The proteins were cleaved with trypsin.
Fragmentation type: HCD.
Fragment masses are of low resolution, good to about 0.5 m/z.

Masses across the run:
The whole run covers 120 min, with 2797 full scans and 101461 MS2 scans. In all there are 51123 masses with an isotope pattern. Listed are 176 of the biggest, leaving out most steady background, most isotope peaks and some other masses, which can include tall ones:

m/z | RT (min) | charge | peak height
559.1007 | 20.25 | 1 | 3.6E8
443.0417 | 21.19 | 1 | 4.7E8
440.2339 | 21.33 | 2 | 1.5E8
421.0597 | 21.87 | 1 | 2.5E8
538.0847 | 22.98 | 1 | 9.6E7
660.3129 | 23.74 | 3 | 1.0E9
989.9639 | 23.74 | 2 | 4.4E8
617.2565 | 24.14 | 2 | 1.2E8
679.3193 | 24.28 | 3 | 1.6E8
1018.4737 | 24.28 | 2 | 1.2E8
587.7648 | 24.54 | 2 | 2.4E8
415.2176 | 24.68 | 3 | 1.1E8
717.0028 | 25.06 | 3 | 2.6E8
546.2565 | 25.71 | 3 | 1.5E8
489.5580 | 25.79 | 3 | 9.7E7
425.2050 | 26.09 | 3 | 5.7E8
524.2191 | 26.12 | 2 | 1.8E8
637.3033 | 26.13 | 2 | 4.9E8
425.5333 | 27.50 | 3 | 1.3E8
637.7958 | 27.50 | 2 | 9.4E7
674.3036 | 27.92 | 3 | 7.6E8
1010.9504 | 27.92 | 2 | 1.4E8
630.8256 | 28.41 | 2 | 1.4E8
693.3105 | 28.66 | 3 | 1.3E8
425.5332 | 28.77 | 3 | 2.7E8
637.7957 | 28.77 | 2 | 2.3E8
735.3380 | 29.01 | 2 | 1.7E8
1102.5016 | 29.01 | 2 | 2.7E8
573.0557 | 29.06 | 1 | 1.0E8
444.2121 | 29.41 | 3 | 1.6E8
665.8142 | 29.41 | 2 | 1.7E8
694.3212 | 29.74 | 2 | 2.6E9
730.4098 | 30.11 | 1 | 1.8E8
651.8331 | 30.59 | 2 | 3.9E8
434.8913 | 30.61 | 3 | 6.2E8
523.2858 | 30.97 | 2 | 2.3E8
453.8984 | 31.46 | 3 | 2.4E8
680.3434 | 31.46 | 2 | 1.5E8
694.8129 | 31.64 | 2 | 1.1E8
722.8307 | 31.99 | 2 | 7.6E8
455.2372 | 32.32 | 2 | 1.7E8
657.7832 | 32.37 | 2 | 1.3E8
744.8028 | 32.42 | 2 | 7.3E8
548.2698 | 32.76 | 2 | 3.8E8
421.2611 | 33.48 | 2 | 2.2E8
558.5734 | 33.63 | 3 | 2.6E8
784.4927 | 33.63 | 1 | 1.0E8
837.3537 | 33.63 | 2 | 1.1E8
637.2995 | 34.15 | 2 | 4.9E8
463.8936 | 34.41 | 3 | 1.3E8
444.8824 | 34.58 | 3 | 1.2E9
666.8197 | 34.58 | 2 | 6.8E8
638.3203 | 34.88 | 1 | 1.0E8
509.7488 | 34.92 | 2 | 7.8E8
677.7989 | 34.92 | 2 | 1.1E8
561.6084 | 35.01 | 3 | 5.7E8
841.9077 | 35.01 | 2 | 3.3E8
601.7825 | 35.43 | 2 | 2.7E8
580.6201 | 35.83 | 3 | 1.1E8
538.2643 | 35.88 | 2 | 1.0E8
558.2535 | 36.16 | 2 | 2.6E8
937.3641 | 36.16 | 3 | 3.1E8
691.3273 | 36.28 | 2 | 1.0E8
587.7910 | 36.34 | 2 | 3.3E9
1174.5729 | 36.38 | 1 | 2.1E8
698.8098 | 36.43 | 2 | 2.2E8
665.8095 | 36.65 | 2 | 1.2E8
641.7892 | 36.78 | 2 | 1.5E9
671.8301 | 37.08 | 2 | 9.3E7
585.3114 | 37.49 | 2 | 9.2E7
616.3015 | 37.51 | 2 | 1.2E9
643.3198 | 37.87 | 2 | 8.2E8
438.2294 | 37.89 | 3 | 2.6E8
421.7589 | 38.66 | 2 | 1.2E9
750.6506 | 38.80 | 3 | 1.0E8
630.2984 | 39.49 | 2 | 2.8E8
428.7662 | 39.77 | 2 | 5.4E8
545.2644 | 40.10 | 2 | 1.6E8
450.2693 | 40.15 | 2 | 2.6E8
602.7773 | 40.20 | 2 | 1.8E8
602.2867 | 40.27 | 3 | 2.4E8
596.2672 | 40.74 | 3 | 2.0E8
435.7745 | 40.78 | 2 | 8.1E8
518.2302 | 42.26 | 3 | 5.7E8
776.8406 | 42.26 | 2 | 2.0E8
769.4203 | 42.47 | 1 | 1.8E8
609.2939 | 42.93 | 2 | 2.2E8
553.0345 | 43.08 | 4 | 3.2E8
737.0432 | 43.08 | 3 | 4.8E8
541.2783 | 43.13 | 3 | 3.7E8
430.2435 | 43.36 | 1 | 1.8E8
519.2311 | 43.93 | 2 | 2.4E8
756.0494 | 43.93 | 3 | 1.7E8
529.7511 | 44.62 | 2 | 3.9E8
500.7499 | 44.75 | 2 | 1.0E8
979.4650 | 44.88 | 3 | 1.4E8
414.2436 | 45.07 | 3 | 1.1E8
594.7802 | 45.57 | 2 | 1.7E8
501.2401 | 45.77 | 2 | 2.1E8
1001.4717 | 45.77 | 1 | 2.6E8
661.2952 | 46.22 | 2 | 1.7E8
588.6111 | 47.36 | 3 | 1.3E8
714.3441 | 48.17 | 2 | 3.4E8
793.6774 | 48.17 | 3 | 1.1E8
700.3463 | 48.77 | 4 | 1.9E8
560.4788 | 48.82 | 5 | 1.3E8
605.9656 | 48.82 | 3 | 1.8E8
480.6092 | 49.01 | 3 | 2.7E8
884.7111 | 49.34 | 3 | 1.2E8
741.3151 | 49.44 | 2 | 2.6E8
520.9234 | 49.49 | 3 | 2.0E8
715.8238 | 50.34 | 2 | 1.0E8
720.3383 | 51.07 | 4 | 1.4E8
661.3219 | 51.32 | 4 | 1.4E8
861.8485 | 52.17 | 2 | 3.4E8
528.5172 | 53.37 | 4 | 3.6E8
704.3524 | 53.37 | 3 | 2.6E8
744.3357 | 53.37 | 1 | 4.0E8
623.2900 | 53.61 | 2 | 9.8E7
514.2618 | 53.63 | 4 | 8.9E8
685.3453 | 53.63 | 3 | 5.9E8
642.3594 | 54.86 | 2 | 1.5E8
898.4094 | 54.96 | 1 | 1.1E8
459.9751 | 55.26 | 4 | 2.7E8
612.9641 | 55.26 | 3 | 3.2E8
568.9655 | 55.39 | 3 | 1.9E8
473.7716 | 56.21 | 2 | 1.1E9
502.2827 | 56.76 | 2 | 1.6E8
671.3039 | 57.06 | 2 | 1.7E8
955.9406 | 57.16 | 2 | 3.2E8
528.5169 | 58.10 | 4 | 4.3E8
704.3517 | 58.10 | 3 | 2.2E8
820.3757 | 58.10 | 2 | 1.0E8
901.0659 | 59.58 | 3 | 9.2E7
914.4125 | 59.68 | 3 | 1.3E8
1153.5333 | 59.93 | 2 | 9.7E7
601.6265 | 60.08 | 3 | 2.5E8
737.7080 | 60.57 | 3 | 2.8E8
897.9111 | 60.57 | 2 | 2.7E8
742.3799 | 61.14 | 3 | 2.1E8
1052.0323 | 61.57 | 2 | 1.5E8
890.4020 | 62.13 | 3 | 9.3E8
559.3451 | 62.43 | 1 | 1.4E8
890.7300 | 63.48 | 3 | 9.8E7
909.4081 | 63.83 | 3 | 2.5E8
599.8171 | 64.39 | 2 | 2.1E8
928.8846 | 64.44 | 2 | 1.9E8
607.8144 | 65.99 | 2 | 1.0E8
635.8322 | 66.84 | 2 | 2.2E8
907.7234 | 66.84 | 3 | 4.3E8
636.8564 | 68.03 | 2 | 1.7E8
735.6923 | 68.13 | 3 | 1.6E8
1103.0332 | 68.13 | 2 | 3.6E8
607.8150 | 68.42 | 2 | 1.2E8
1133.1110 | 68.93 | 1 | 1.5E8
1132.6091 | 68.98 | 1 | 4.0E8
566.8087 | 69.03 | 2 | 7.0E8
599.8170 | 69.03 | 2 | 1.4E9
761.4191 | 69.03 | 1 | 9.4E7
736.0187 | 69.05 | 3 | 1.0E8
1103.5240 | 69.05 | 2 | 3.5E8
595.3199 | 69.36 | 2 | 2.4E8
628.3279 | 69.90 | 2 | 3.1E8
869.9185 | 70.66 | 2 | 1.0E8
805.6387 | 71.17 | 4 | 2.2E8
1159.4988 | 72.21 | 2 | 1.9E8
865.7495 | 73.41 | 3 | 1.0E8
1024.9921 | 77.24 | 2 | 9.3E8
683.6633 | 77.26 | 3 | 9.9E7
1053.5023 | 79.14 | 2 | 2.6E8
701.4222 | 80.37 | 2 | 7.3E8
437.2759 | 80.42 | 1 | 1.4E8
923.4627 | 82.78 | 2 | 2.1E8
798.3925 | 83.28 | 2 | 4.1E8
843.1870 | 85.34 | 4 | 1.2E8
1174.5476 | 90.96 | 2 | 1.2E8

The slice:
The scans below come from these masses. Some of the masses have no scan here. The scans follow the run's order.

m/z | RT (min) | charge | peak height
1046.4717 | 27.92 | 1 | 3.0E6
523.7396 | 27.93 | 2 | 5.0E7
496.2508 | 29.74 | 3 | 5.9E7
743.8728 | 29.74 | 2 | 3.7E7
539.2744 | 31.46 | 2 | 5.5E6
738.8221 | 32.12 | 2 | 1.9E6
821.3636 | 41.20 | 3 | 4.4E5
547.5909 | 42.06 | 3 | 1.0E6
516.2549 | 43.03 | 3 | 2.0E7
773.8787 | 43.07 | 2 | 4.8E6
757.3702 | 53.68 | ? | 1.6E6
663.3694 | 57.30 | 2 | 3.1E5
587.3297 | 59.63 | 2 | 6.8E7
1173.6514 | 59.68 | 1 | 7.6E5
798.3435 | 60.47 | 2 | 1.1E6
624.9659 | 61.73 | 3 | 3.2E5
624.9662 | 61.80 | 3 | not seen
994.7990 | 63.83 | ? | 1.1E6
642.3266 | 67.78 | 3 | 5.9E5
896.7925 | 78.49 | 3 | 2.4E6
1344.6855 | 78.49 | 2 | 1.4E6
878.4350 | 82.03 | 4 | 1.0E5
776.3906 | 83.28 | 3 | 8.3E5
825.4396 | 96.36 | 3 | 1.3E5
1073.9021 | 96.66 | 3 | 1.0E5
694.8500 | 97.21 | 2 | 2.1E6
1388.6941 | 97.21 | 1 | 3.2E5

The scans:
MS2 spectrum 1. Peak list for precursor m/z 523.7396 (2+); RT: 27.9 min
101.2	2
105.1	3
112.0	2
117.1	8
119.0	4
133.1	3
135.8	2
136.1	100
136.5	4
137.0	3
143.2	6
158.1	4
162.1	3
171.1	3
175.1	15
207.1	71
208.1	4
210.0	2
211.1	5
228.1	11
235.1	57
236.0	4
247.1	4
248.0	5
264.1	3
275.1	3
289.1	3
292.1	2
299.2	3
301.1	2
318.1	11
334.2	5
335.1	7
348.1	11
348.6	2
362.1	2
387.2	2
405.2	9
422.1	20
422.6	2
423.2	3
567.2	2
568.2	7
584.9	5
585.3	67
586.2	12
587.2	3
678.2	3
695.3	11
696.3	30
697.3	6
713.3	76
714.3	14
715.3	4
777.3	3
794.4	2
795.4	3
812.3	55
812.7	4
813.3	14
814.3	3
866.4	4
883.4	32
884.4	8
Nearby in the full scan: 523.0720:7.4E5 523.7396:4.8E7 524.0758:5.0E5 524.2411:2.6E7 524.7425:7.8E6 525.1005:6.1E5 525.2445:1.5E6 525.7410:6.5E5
Leading candidate: YAVQYSC(+57.02)R (prob. 99%)
Labelled peaks:
  175.1 y1
  335.1 y2
  422.1 y3
  585.3 y4
  713.3 y5
  812.3 y6
  883.4 y7
  235.1 b2
  334.2 b3
  158.1 y1-NH3
  318.1 y2-NH3
  405.2 y3-NH3
  567.2 y4-H2O
  568.2 y4-NH3
  696.3 y5-NH3
  348.1 y5-H2O²⁺
  794.4 y6-H2O
  795.4 y6-NH3
  866.4 y7-NH3
  207.1 a2
  695.3 b6-NH3 or y5-H2O
  586.2 y4+i
  697.3 y5-NH3+i
  714.3 y5+i
  884.4 y7+i

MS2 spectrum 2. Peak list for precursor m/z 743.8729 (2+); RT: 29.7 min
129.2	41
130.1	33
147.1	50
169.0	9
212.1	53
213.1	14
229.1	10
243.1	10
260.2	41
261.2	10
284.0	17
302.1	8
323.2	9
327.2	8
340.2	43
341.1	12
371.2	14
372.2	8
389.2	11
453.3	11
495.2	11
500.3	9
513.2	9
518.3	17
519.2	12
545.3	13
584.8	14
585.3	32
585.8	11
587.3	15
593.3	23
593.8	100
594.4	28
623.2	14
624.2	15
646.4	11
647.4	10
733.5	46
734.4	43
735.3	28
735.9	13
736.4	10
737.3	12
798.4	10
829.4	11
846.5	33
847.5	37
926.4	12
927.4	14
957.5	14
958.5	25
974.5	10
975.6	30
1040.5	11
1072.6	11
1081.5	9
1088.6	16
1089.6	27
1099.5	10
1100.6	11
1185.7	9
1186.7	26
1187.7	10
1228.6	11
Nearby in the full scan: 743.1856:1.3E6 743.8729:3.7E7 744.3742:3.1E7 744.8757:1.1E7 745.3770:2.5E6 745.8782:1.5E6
Leading candidate: EGDPNQLSKEELK (prob. 99%)
Labelled peaks:
  147.1 y1
  260.2 y2
  389.2 y3
  518.3 y4
  646.4 y5
  733.5 y6
  846.5 y7
  974.5 y8
  1088.6 y9
  1185.7 y10
  593.8 y10²⁺
  302.1 b3
  513.2 b5
  129.2 y1-H2O
  500.3 y4-H2O
  957.5 y8-NH3
  169.0 b2-H2O
  284.0 b3-H2O
  495.2 b5-H2O
  623.2 b6-H2O
  624.2 b6-NH3
  737.3 b7-NH3
  1081.5 b10-NH3
  371.2 a4 or y3-H2O

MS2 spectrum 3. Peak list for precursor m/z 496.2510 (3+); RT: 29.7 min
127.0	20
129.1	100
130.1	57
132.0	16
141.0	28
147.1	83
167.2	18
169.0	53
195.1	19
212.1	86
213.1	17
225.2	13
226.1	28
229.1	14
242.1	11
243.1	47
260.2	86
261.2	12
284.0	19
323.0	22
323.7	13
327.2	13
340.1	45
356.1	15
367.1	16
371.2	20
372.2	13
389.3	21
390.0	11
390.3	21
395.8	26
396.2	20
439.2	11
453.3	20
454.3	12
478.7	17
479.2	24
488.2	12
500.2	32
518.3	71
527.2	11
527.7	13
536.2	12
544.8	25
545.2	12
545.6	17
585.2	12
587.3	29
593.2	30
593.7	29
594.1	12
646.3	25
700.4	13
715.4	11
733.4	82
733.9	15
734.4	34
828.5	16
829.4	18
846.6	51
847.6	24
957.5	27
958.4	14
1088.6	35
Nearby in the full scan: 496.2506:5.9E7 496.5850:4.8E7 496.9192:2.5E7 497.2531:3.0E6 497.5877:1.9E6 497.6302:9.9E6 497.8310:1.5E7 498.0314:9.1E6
Same neutral mass as scan 2, at another charge and at about the same time. Shared peaks include scan 2's y1, y2, y3, y4, y5, y6, y7 and y9.
Leading candidate: EGDPNQLSKEELK (prob. 99%)
Labelled peaks:
  147.1 y1
  260.2 y2
  389.3 y3
  195.1 y3²⁺
  518.3 y4
  646.3 y5
  323.7 y5²⁺
  733.4 y6
  846.6 y7
  1088.6 y9
  544.8 y9²⁺
  593.2 y10²⁺
  396.2 y10³⁺
  129.1 y1-H2O
  500.2 y4-H2O
  715.4 y6-H2O
  828.5 y7-H2O
  957.5 y8-NH3
  169.0 b2-H2O
  847.6 y7+i
  958.4 y8-NH3+i

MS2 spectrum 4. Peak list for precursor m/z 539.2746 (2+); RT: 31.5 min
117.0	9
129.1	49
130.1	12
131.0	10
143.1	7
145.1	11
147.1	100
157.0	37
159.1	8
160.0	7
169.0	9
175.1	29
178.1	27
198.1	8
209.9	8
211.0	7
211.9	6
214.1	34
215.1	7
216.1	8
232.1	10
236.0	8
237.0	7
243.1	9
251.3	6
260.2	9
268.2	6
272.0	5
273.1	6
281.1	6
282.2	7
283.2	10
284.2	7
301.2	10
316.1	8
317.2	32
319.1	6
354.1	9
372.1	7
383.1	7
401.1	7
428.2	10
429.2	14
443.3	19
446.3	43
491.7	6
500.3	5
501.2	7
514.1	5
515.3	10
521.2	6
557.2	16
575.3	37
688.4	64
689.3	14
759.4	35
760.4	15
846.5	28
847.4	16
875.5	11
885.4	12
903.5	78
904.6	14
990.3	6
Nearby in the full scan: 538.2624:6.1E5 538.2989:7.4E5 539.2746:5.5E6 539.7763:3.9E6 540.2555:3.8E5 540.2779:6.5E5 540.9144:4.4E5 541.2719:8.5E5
Leading candidate: SSGSALEEGIK (prob. 99%)
Labelled peaks:
  260.2 y2
  317.2 y3
  446.3 y4
  575.3 y5
  688.4 y6
  759.4 y7
  846.5 y8
  903.5 y9
  175.1 b2
  232.1 b3
  319.1 b4
  129.1 y1-H2O
  243.1 y2-NH3
  428.2 y4-H2O
  429.2 y4-NH3
  557.2 y5-H2O
  885.4 y9-H2O
  443.3 y9-H2O²⁺
  157.0 b2-H2O
  214.1 b3-H2O
  301.2 b4-H2O
  372.1 b5-H2O
  147.1 y1 or a2
  689.3 y6+i
  760.4 y7+i
  847.4 y8+i
  904.6 y9+i

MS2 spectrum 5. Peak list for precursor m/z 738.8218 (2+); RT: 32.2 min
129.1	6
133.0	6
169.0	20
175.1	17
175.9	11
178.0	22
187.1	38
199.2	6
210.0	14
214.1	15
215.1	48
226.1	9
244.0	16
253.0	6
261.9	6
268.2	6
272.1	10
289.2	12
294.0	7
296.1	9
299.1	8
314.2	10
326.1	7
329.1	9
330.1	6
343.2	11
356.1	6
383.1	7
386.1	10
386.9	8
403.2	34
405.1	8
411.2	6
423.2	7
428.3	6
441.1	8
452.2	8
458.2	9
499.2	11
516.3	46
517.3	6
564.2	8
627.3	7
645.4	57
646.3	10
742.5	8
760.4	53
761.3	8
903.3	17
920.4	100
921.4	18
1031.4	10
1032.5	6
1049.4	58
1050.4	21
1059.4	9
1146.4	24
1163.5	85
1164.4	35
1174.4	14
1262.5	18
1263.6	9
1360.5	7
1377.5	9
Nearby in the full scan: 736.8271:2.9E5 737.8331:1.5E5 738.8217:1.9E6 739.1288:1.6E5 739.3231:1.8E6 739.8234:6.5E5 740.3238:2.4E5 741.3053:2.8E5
Leading candidate: VDVNEC(+57.02)DELNNR (prob. 99%)
Labelled peaks:
  175.1 y1
  289.2 y2
  403.2 y3
  516.3 y4
  645.4 y5
  760.4 y6
  920.4 y7
  1049.4 y8
  1163.5 y9
  1262.5 y10
  1377.5 y11
  215.1 b2
  314.2 b3
  428.3 b4
  272.1 y2-NH3
  386.1 y3-NH3
  499.2 y4-NH3
  627.3 y5-H2O
  742.5 y6-H2O
  903.3 y7-NH3
  1031.4 y8-H2O
  1146.4 y9-NH3
  1360.5 y11-NH3
  296.1 b3-H2O
  411.2 b4-NH3
  187.1 a2
  517.3 y4+i
  646.3 y5+i
  761.3 y6+i
  921.4 y7+i
  1050.4 y8+i
  1164.4 y9+i
  1263.6 y10+i

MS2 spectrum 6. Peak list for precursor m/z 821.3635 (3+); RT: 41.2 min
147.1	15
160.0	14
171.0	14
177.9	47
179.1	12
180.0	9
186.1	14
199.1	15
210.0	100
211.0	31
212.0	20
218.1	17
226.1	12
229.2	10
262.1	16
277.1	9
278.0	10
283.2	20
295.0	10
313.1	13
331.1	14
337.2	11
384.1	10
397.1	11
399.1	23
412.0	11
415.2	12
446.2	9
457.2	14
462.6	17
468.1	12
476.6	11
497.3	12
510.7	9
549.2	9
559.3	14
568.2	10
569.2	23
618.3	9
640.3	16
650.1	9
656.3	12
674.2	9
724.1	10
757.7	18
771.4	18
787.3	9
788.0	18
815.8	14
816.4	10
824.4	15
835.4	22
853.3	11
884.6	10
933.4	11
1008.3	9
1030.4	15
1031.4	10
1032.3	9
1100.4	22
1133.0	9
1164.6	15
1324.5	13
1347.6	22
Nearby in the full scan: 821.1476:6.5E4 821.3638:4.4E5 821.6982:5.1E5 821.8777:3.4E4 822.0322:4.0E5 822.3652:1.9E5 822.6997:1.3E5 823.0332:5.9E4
Leading candidate: TPNAVDGC(+57.02)HVSC(+57.02)SELM(+15.99)ENNIAK (prob. 99%)
Labelled peaks:
  147.1 y1
  218.1 y2
  559.3 y5
  835.4 y7
  1164.6 y10
  1324.5 y11
  824.4 y14²⁺
  788.0 y21³⁺
  199.1 b2
  313.1 b3
  384.1 b4
  476.6 b9²⁺
  650.1 b12²⁺
  757.7 b14²⁺
  787.3 a8

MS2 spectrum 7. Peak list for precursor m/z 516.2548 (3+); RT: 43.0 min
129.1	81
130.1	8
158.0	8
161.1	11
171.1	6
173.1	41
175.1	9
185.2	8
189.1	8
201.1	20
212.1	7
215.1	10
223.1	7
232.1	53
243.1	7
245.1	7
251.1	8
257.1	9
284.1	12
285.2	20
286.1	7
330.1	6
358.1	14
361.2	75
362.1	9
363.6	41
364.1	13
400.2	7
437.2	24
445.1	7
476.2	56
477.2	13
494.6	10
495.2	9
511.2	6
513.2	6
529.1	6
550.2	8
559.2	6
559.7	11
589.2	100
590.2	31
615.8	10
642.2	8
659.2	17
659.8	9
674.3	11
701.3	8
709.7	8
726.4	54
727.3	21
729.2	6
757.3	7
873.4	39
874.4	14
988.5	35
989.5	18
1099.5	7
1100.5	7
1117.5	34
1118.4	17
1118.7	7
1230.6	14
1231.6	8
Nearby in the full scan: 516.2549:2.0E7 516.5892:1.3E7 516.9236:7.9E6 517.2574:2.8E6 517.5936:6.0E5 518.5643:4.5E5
Leading candidate: KTSLEDFHLDEGR (prob. 99%)
Labelled peaks:
  175.1 y1
  232.1 y2
  361.2 y3
  476.2 y4
  589.2 y5
  726.4 y6
  363.6 y6²⁺
  243.1 y6³⁺
  873.4 y7
  437.2 y7²⁺
  988.5 y8
  494.6 y8²⁺
  1117.5 y9
  559.7 y9²⁺
  1230.6 y10
  615.8 y10²⁺
  659.2 y11²⁺
  709.7 y12²⁺
  674.3 b6
  358.1 b9³⁺
  158.0 y1-NH3
  215.1 y2-NH3
  1099.5 y9-H2O
  550.2 y9-H2O²⁺
  212.1 b2-H2O
  362.1 y3+i
  477.2 y4+i
  590.2 y5+i
  727.3 y6+i
  874.4 y7+i
  989.5 y8+i
  1118.4 y9+i
  1231.6 y10+i

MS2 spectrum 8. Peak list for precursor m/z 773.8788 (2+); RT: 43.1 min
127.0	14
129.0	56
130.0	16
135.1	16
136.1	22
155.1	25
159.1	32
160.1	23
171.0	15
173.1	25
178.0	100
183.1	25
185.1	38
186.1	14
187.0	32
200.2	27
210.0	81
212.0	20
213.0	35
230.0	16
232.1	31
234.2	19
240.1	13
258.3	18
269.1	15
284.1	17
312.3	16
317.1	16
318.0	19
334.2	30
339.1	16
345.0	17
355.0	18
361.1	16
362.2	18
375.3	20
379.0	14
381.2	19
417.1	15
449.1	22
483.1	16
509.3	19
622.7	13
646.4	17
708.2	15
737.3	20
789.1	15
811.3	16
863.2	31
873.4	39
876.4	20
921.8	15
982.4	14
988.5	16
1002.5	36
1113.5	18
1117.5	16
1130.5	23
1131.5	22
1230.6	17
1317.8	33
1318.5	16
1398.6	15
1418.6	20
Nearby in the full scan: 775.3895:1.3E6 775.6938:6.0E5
Same neutral mass as scan 7, at another charge and at about the same time. The peaks in common include that scan's y2, y3, y7, y8, y9 and y10.
Leading candidate: KTSLEDFHLDEGR (prob. 99%)
Labelled peaks:
  232.1 y2
  361.1 y3
  873.4 y7
  988.5 y8
  1117.5 y9
  1230.6 y10
  1317.8 y11
  1418.6 y12
  230.0 b2
  317.1 b3
  212.0 b2-H2O
  213.0 b2-NH3

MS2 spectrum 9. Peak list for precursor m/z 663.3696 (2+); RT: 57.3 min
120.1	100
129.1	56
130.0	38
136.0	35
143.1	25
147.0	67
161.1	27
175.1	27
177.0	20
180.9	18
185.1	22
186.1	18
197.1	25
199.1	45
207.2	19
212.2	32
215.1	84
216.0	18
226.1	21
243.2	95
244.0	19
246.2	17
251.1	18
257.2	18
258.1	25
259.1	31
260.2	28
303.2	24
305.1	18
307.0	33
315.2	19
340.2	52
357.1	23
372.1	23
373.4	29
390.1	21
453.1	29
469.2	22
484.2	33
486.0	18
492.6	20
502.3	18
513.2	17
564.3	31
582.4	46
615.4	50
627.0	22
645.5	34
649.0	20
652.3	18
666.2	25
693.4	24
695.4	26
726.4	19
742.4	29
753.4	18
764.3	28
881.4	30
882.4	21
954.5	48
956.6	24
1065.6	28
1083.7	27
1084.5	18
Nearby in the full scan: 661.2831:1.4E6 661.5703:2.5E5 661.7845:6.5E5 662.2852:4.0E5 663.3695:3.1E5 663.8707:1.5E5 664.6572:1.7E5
Leading candidate: LEEPNQLEILK (prob. 99%)
Labelled peaks:
  147.0 y1
  260.2 y2
  373.4 y3
  502.3 y4
  615.4 y5
  954.5 y8
  1083.7 y9
  243.2 b2
  372.1 b3
  469.2 b4
  129.1 y1-H2O
  1065.6 y9-H2O
  693.4 b6-H2O
  215.1 a2

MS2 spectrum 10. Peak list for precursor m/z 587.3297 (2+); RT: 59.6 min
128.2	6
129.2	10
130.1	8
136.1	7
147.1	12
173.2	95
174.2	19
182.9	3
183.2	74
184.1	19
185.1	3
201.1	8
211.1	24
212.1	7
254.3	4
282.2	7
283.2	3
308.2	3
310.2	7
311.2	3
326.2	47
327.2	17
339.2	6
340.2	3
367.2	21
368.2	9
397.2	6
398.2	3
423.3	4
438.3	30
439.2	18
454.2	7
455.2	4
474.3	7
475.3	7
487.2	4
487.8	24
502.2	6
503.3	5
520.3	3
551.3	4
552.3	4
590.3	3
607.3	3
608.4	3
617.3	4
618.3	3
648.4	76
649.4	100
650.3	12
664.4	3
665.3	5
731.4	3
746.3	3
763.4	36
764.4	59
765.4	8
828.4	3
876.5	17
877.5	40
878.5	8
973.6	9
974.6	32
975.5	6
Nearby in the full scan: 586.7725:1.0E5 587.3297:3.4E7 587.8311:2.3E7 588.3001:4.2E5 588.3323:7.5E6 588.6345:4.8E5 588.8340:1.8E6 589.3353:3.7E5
Leading candidate: SIPLDPIAGYK (prob. 99%)
Labelled peaks:
  147.1 y1
  310.2 y2
  367.2 y3
  438.3 y4
  551.3 y5
  648.4 y6
  763.4 y7
  876.5 y8
  973.6 y9
  201.1 b2
  129.2 y1-H2O
  746.3 y7-NH3
  183.2 b2-H2O
  173.2 a2
  136.1 Y immonium

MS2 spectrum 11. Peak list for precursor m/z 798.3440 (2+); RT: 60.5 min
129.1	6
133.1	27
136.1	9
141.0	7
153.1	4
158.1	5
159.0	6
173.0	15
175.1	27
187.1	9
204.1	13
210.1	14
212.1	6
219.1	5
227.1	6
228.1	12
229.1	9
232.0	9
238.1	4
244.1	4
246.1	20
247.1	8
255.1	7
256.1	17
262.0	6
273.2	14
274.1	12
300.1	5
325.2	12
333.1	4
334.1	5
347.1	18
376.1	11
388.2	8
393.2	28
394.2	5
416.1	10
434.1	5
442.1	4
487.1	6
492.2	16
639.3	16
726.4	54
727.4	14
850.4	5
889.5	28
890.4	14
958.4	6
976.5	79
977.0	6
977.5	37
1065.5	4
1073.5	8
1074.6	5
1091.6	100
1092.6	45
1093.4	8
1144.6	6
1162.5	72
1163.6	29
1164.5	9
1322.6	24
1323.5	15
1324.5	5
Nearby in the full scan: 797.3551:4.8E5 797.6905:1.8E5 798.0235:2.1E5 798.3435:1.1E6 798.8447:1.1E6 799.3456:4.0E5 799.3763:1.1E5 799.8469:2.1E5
Leading candidate: DGTC(+57.02)ADSYSFVFAR (prob. 99%)
Labelled peaks:
  175.1 y1
  393.2 y3
  492.2 y4
  639.3 y5
  726.4 y6
  889.5 y7
  976.5 y8
  1091.6 y9
  1162.5 y10
  1322.6 y11
  173.0 b2
  434.1 b4
  158.1 y1-NH3
  228.1 y2-H2O
  376.1 y3-NH3
  958.4 y8-H2O
  1073.5 y9-H2O
  1144.6 y10-H2O
  256.1 b3-H2O
  416.1 b4-H2O
  487.1 b5-H2O
  246.1 y2 or a3
  136.1 Y immonium
  394.2 y3+i
  727.4 y6+i
  890.4 y7+i
  1092.6 y9+i
  1163.6 y10+i
  1323.5 y11+i

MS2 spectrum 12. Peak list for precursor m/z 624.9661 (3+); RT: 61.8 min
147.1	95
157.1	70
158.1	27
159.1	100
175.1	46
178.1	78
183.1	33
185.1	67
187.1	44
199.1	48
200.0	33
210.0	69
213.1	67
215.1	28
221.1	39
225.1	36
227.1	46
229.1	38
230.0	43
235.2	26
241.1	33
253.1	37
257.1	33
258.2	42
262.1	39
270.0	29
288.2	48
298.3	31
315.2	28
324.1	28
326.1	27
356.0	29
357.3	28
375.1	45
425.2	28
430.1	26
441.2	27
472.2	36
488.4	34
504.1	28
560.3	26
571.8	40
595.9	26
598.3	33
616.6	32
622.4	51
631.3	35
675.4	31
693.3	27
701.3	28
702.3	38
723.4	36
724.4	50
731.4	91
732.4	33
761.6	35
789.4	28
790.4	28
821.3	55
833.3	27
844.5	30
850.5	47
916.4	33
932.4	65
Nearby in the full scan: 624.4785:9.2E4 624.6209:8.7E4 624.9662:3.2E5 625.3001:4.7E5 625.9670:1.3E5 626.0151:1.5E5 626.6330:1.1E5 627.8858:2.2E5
Leading candidate: KEDEEED(+57.02)PLDQLISR (prob. 25%) or KEDEEE(+57.02)DPLDQLISR (prob. 20%) or (+57.02)-KEDEEEDPLDQLISR (prob. 15%)
The doubt is over which residue is modified.
Labelled peaks (top candidate):
  175.1 y1
  262.1 y2
  375.1 y3
  488.4 y4
  731.4 y6
  844.5 y7
  258.2 b2
  187.1 b3²⁺
  631.3 b5
  932.4 b7
  571.8 b9²⁺
  693.3 b11²⁺
  157.1 y1-H2O
  230.0 a2
  732.4 y6+i

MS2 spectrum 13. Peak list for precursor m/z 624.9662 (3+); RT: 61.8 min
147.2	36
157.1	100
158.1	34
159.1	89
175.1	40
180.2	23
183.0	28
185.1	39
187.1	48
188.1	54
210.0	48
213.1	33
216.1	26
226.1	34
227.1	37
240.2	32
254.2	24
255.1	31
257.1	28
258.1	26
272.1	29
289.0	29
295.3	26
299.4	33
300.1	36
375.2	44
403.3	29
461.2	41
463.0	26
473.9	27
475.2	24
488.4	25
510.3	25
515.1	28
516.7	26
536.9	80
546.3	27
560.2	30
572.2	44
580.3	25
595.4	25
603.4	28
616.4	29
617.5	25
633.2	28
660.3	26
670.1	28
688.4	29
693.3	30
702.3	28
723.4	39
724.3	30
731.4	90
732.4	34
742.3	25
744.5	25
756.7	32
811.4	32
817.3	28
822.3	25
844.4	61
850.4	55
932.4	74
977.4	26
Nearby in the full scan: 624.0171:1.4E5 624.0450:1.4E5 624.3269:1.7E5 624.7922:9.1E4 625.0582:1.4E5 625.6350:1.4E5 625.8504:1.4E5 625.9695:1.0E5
Leading candidate: unassigned

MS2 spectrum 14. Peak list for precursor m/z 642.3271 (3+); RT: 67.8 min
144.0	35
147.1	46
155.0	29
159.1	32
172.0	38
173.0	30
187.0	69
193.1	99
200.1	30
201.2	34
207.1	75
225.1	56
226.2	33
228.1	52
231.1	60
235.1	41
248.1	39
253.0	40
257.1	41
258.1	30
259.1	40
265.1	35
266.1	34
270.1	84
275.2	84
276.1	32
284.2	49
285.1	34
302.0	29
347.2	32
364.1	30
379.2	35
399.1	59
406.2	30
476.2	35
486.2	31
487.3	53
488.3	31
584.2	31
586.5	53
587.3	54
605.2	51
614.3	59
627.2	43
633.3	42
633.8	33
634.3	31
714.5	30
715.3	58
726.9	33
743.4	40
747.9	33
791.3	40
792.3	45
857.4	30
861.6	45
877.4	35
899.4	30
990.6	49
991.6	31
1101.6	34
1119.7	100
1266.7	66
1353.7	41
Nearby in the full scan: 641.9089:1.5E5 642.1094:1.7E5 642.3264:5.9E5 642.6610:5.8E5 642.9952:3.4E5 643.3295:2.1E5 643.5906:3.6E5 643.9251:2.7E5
Leading candidate: NGDGEVSFEEFQVLVKK (prob. 99%)
Labelled peaks:
  147.1 y1
  275.2 y2
  487.3 y4
  586.5 y5
  714.5 y6
  861.6 y7
  990.6 y8
  1119.7 y9
  1266.7 y10
  633.8 y10²⁺
  1353.7 y11
  726.9 y12²⁺
  791.3 y13²⁺
  877.4 y15²⁺
  155.0 b2-NH3
  144.0 a2
  259.1 a3
  991.6 y8+i

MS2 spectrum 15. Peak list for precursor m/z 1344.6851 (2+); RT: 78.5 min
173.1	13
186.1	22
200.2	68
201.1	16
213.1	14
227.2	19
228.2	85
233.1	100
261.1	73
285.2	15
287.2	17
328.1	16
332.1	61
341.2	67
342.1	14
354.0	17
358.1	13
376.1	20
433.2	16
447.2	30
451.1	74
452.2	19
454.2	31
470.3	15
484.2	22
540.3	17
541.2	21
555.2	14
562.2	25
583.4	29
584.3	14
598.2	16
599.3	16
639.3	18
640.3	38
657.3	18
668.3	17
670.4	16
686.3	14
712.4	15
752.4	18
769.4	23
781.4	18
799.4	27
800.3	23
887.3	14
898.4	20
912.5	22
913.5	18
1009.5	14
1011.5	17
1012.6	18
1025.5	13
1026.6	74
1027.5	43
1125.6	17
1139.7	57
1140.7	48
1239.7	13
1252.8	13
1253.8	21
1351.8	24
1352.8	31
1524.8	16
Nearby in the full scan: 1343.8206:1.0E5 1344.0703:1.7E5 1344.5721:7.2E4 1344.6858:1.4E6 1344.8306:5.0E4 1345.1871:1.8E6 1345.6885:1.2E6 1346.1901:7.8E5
Leading candidate: NIILEEGKEILVGDVGQTVDDPYAT (prob. 99%)
Labelled peaks:
  354.0 y3
  451.1 y4
  228.2 b2
  341.2 b3
  454.2 b4
  583.4 b5
  712.4 b6
  769.4 b7
  1026.6 b9
  1139.7 b10
  1252.8 b11
  1351.8 b12
  173.1 y2-H2O
  433.2 y4-H2O
  752.4 b7-NH3
  200.2 a2
  1009.5 y9 or b9-NH3
  452.2 y4+i
  584.3 b5+i
  1027.5 b9+i
  1140.7 b10+i

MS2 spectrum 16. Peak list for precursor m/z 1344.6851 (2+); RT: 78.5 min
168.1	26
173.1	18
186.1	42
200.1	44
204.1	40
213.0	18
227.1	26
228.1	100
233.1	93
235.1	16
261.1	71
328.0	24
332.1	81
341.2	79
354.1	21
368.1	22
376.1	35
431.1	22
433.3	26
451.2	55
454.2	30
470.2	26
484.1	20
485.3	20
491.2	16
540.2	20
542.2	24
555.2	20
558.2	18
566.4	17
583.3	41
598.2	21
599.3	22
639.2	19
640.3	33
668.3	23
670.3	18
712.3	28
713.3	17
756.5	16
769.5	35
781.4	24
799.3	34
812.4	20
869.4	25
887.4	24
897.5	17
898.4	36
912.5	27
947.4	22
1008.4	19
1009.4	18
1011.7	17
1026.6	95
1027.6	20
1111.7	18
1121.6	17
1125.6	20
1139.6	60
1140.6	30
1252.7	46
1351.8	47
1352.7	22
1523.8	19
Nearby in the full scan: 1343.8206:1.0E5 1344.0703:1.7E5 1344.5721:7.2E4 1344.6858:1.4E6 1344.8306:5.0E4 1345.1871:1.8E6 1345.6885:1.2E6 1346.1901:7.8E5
The same precursor as scan 15 and at about the same time. Shared peaks include scan 15's b6, b7, b9, b10, b11, b12, y3 and y4.
Leading candidate: NIILEEGKEILVGDVGQTVDDPYAT (prob. 99%)
Labelled peaks:
  354.1 y3
  451.2 y4
  228.1 b2
  341.2 b3
  454.2 b4
  583.3 b5
  712.3 b6
  769.5 b7
  897.5 b8
  1026.6 b9
  1139.6 b10
  1252.7 b11
  1351.8 b12
  1523.8 b14
  173.1 y2-H2O
  433.3 y4-H2O
  1008.4 b9-H2O
  1121.6 b10-H2O
  200.1 a2
  1111.7 a10
  566.4 b5-NH3 or y5
  713.3 b6+i
  1027.6 b9+i
  1140.6 b10+i
  1352.7 b12+i

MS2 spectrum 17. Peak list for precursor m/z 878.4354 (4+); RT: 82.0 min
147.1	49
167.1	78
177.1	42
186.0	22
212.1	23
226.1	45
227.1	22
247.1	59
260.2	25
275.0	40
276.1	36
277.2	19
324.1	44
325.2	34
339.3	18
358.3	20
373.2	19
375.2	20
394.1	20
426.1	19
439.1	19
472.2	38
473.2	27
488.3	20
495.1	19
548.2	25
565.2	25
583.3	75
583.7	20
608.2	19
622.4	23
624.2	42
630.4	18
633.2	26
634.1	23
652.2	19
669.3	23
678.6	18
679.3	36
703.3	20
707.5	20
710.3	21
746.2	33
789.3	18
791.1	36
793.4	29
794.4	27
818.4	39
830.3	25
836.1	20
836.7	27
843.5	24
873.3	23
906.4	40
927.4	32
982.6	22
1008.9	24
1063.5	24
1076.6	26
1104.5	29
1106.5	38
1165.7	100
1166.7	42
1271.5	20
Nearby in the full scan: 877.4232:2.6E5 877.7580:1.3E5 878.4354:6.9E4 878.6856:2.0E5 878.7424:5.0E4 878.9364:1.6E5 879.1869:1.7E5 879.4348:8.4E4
Leading candidate: (+57.02)-HPPEDGKPNYLNC(+57.02)YVYGFHPPQIEIDLLK (prob. 30%) or H(+57.02)PPEDGKPNYLNC(+57.02)YVYGFHPPQIEIDLLK (prob. 5%)
The doubt is over which residue is modified.
Labelled peaks (top candidate):
  147.1 y1
  260.2 y2
  373.2 y3
  488.3 y4
  843.5 y7
  1165.7 y10
  1106.5 y28³⁺
  633.2 b5
  818.4 b7
  710.3 b12²⁺
  669.3 b16³⁺
  1008.9 b25³⁺
  167.1 a1
  1166.7 y10+i

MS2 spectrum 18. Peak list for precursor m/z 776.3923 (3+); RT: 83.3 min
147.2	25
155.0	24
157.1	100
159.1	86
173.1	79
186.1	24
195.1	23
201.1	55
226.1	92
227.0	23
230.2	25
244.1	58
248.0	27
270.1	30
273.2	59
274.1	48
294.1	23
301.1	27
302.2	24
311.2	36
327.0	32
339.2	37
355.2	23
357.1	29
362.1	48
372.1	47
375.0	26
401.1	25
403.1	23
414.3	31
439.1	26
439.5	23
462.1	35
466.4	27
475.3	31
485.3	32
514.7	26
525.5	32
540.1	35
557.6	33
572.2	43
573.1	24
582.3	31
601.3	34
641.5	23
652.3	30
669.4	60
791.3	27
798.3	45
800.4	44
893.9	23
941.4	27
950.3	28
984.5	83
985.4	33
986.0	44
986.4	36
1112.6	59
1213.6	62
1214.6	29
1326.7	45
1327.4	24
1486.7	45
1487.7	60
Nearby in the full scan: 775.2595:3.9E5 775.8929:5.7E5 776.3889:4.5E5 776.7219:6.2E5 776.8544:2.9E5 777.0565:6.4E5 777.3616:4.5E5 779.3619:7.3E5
Leading candidate: GVSLANWLC(+57.02)LTKWESGYNTK (prob. 90%)
Labelled peaks:
  147.2 y1
  362.1 y3
  582.3 y5
  669.4 y6
  798.3 y7
  984.5 y8
  1112.6 y9
  1213.6 y10
  1326.7 y11
  1486.7 y12
  800.4 y13²⁺
  950.3 y15²⁺
  986.0 y16²⁺
  157.1 b2
  244.1 b3
  357.1 b4
  230.2 y2-H2O
  652.3 y6-NH3
  791.3 y13-H2O²⁺
  941.4 y15-H2O²⁺
  159.1 W immonium
  985.4 y8+i
  1214.6 y10+i

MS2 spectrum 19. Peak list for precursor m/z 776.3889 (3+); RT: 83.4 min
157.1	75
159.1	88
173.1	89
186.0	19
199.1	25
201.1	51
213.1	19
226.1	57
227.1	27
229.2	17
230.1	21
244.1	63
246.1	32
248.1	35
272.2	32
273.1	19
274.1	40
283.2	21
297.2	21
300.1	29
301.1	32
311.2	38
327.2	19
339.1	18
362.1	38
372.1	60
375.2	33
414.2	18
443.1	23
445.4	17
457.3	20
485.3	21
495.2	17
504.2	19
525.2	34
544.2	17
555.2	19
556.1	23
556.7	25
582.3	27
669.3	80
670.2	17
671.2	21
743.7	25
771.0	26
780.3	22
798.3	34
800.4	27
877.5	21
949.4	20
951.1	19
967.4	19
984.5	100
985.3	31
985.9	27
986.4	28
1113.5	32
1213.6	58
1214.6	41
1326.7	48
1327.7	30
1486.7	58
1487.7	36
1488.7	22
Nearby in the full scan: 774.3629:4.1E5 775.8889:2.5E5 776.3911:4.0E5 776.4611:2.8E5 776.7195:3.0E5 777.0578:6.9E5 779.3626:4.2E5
Same precursor as scan 18 and at about the same time. Shared peaks include that scan's y6, y7, y8, y10, y11, y12, y13²⁺ and y16²⁺.
Leading candidate: GVSLANWLC(+57.02)LTKWESGYNTK (prob. 99%)
Labelled peaks:
  248.1 y2
  362.1 y3
  525.2 y4
  582.3 y5
  669.3 y6
  798.3 y7
  984.5 y8
  556.7 y9²⁺
  1213.6 y10
  1326.7 y11
  443.1 y11³⁺
  1486.7 y12
  743.7 y12²⁺
  800.4 y13²⁺
  985.9 y16²⁺
  157.1 b2
  244.1 b3
  230.1 y2-H2O
  780.3 y7-H2O
  967.4 y8-NH3
  226.1 b3-H2O
  159.1 W immonium
  670.2 y6+i
  985.3 y8+i
  1214.6 y10+i
  1327.7 y11+i
  1487.7 y12+i

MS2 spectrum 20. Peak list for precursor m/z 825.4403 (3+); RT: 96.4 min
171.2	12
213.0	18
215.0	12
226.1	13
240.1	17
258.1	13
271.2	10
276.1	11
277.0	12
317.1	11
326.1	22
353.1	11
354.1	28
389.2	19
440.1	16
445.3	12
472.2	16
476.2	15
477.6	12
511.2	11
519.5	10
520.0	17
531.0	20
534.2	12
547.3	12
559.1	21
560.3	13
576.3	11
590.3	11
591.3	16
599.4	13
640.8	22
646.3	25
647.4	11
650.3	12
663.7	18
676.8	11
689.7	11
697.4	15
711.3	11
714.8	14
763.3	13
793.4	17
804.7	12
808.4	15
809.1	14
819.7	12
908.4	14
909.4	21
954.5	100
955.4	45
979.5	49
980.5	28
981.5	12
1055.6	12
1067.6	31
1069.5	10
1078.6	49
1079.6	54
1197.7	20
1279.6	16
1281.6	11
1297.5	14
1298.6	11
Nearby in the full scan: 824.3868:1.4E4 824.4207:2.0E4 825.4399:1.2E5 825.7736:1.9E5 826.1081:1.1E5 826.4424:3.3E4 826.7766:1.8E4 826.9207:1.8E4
Leading candidate: KPQITEEQLETVVADFSGLLEK (prob. 99%)
Labelled peaks:
  276.1 y2
  389.2 y3
  646.3 y6
  793.4 y7
  908.4 y8
  979.5 y9
  1078.6 y10
  226.1 b2
  354.1 b3
  697.4 b6
  954.5 b8
  1067.6 b9
  534.2 b9²⁺
  258.1 y2-H2O
  808.4 b7-H2O
  1279.6 b11-H2O
  819.7 precursor-H2O³⁺
  647.4 y6+i
  955.4 b8+i
  980.5 y9+i

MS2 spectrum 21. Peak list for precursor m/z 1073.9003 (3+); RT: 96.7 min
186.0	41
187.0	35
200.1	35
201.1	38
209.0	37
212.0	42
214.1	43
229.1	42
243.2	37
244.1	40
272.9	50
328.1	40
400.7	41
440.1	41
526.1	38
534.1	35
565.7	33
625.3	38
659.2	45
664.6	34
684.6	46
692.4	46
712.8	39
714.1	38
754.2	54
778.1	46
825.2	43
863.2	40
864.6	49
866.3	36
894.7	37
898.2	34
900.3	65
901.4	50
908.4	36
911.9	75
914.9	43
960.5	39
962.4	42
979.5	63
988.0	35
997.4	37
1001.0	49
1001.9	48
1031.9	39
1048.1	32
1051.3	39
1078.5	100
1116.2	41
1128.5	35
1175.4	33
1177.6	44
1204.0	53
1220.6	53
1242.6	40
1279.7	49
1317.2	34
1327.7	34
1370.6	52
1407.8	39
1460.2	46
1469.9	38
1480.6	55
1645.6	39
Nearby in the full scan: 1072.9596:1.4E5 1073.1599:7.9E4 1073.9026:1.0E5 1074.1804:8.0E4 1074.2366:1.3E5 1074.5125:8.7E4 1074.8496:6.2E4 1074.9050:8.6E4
Leading candidate: unknown

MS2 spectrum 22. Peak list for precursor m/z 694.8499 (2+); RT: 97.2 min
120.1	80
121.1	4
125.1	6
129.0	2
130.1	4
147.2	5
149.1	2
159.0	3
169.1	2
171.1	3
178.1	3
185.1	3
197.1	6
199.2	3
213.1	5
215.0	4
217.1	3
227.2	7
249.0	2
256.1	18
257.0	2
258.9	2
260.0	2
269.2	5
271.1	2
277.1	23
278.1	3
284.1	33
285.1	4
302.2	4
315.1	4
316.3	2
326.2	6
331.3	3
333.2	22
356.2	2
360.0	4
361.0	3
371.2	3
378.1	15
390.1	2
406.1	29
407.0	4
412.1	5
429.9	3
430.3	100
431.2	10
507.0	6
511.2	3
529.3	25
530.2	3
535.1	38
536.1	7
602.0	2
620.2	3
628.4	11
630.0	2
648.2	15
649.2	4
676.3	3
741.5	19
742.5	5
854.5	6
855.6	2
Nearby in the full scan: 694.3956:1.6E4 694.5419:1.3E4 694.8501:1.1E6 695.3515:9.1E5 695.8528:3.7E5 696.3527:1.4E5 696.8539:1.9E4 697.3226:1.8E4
Leading candidate: EAGTGDPLLEATSK (prob. 90%)
Labelled peaks:
  147.2 y1
  406.1 y4
  535.1 y5
  648.2 y6
  628.4 b7
  741.5 b8
  854.5 b9
  130.1 y1-NH3
  331.3 a4
  407.0 y4+i
  536.1 y5+i
  649.2 y6+i
  742.5 b8+i
  855.6 b9+i

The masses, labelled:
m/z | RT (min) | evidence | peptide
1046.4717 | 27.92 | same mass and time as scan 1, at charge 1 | YAVQYSC(+57.02)R
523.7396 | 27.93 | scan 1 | YAVQYSC(+57.02)R
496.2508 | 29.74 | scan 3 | EGDPNQLSKEELK
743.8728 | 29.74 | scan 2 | EGDPNQLSKEELK
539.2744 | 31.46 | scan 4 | SSGSALEEGIK
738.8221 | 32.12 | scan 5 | VDVNEC(+57.02)DELNNR
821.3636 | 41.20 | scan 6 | TPNAVDGC(+57.02)HVSC(+57.02)SELM(+15.99)ENNIAK
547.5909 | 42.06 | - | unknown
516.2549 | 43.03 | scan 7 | KTSLEDFHLDEGR
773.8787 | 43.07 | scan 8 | KTSLEDFHLDEGR
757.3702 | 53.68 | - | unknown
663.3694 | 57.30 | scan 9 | LEEPNQLEILK
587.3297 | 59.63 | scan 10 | SIPLDPIAGYK
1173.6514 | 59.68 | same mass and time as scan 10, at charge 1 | SIPLDPIAGYK
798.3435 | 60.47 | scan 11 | DGTC(+57.02)ADSYSFVFAR
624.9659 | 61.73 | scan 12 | KEDEEED(+57.02)PLDQLISR (only a guess)
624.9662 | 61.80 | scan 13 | unknown
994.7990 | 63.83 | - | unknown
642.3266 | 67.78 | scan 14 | NGDGEVSFEEFQVLVKK
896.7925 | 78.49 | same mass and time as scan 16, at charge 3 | NIILEEGKEILVGDVGQTVDDPYAT
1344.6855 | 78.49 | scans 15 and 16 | NIILEEGKEILVGDVGQTVDDPYAT
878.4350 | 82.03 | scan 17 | (+57.02)-HPPEDGKPNYLNC(+57.02)YVYGFHPPQIEIDLLK (only a guess)
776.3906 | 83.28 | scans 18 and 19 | GVSLANWLC(+57.02)LTKWESGYNTK
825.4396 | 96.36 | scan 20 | KPQITEEQLETVVADFSGLLEK
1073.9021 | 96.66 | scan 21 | unknown
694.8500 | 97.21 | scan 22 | EAGTGDPLLEATSK
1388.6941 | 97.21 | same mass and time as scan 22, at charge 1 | EAGTGDPLLEATSK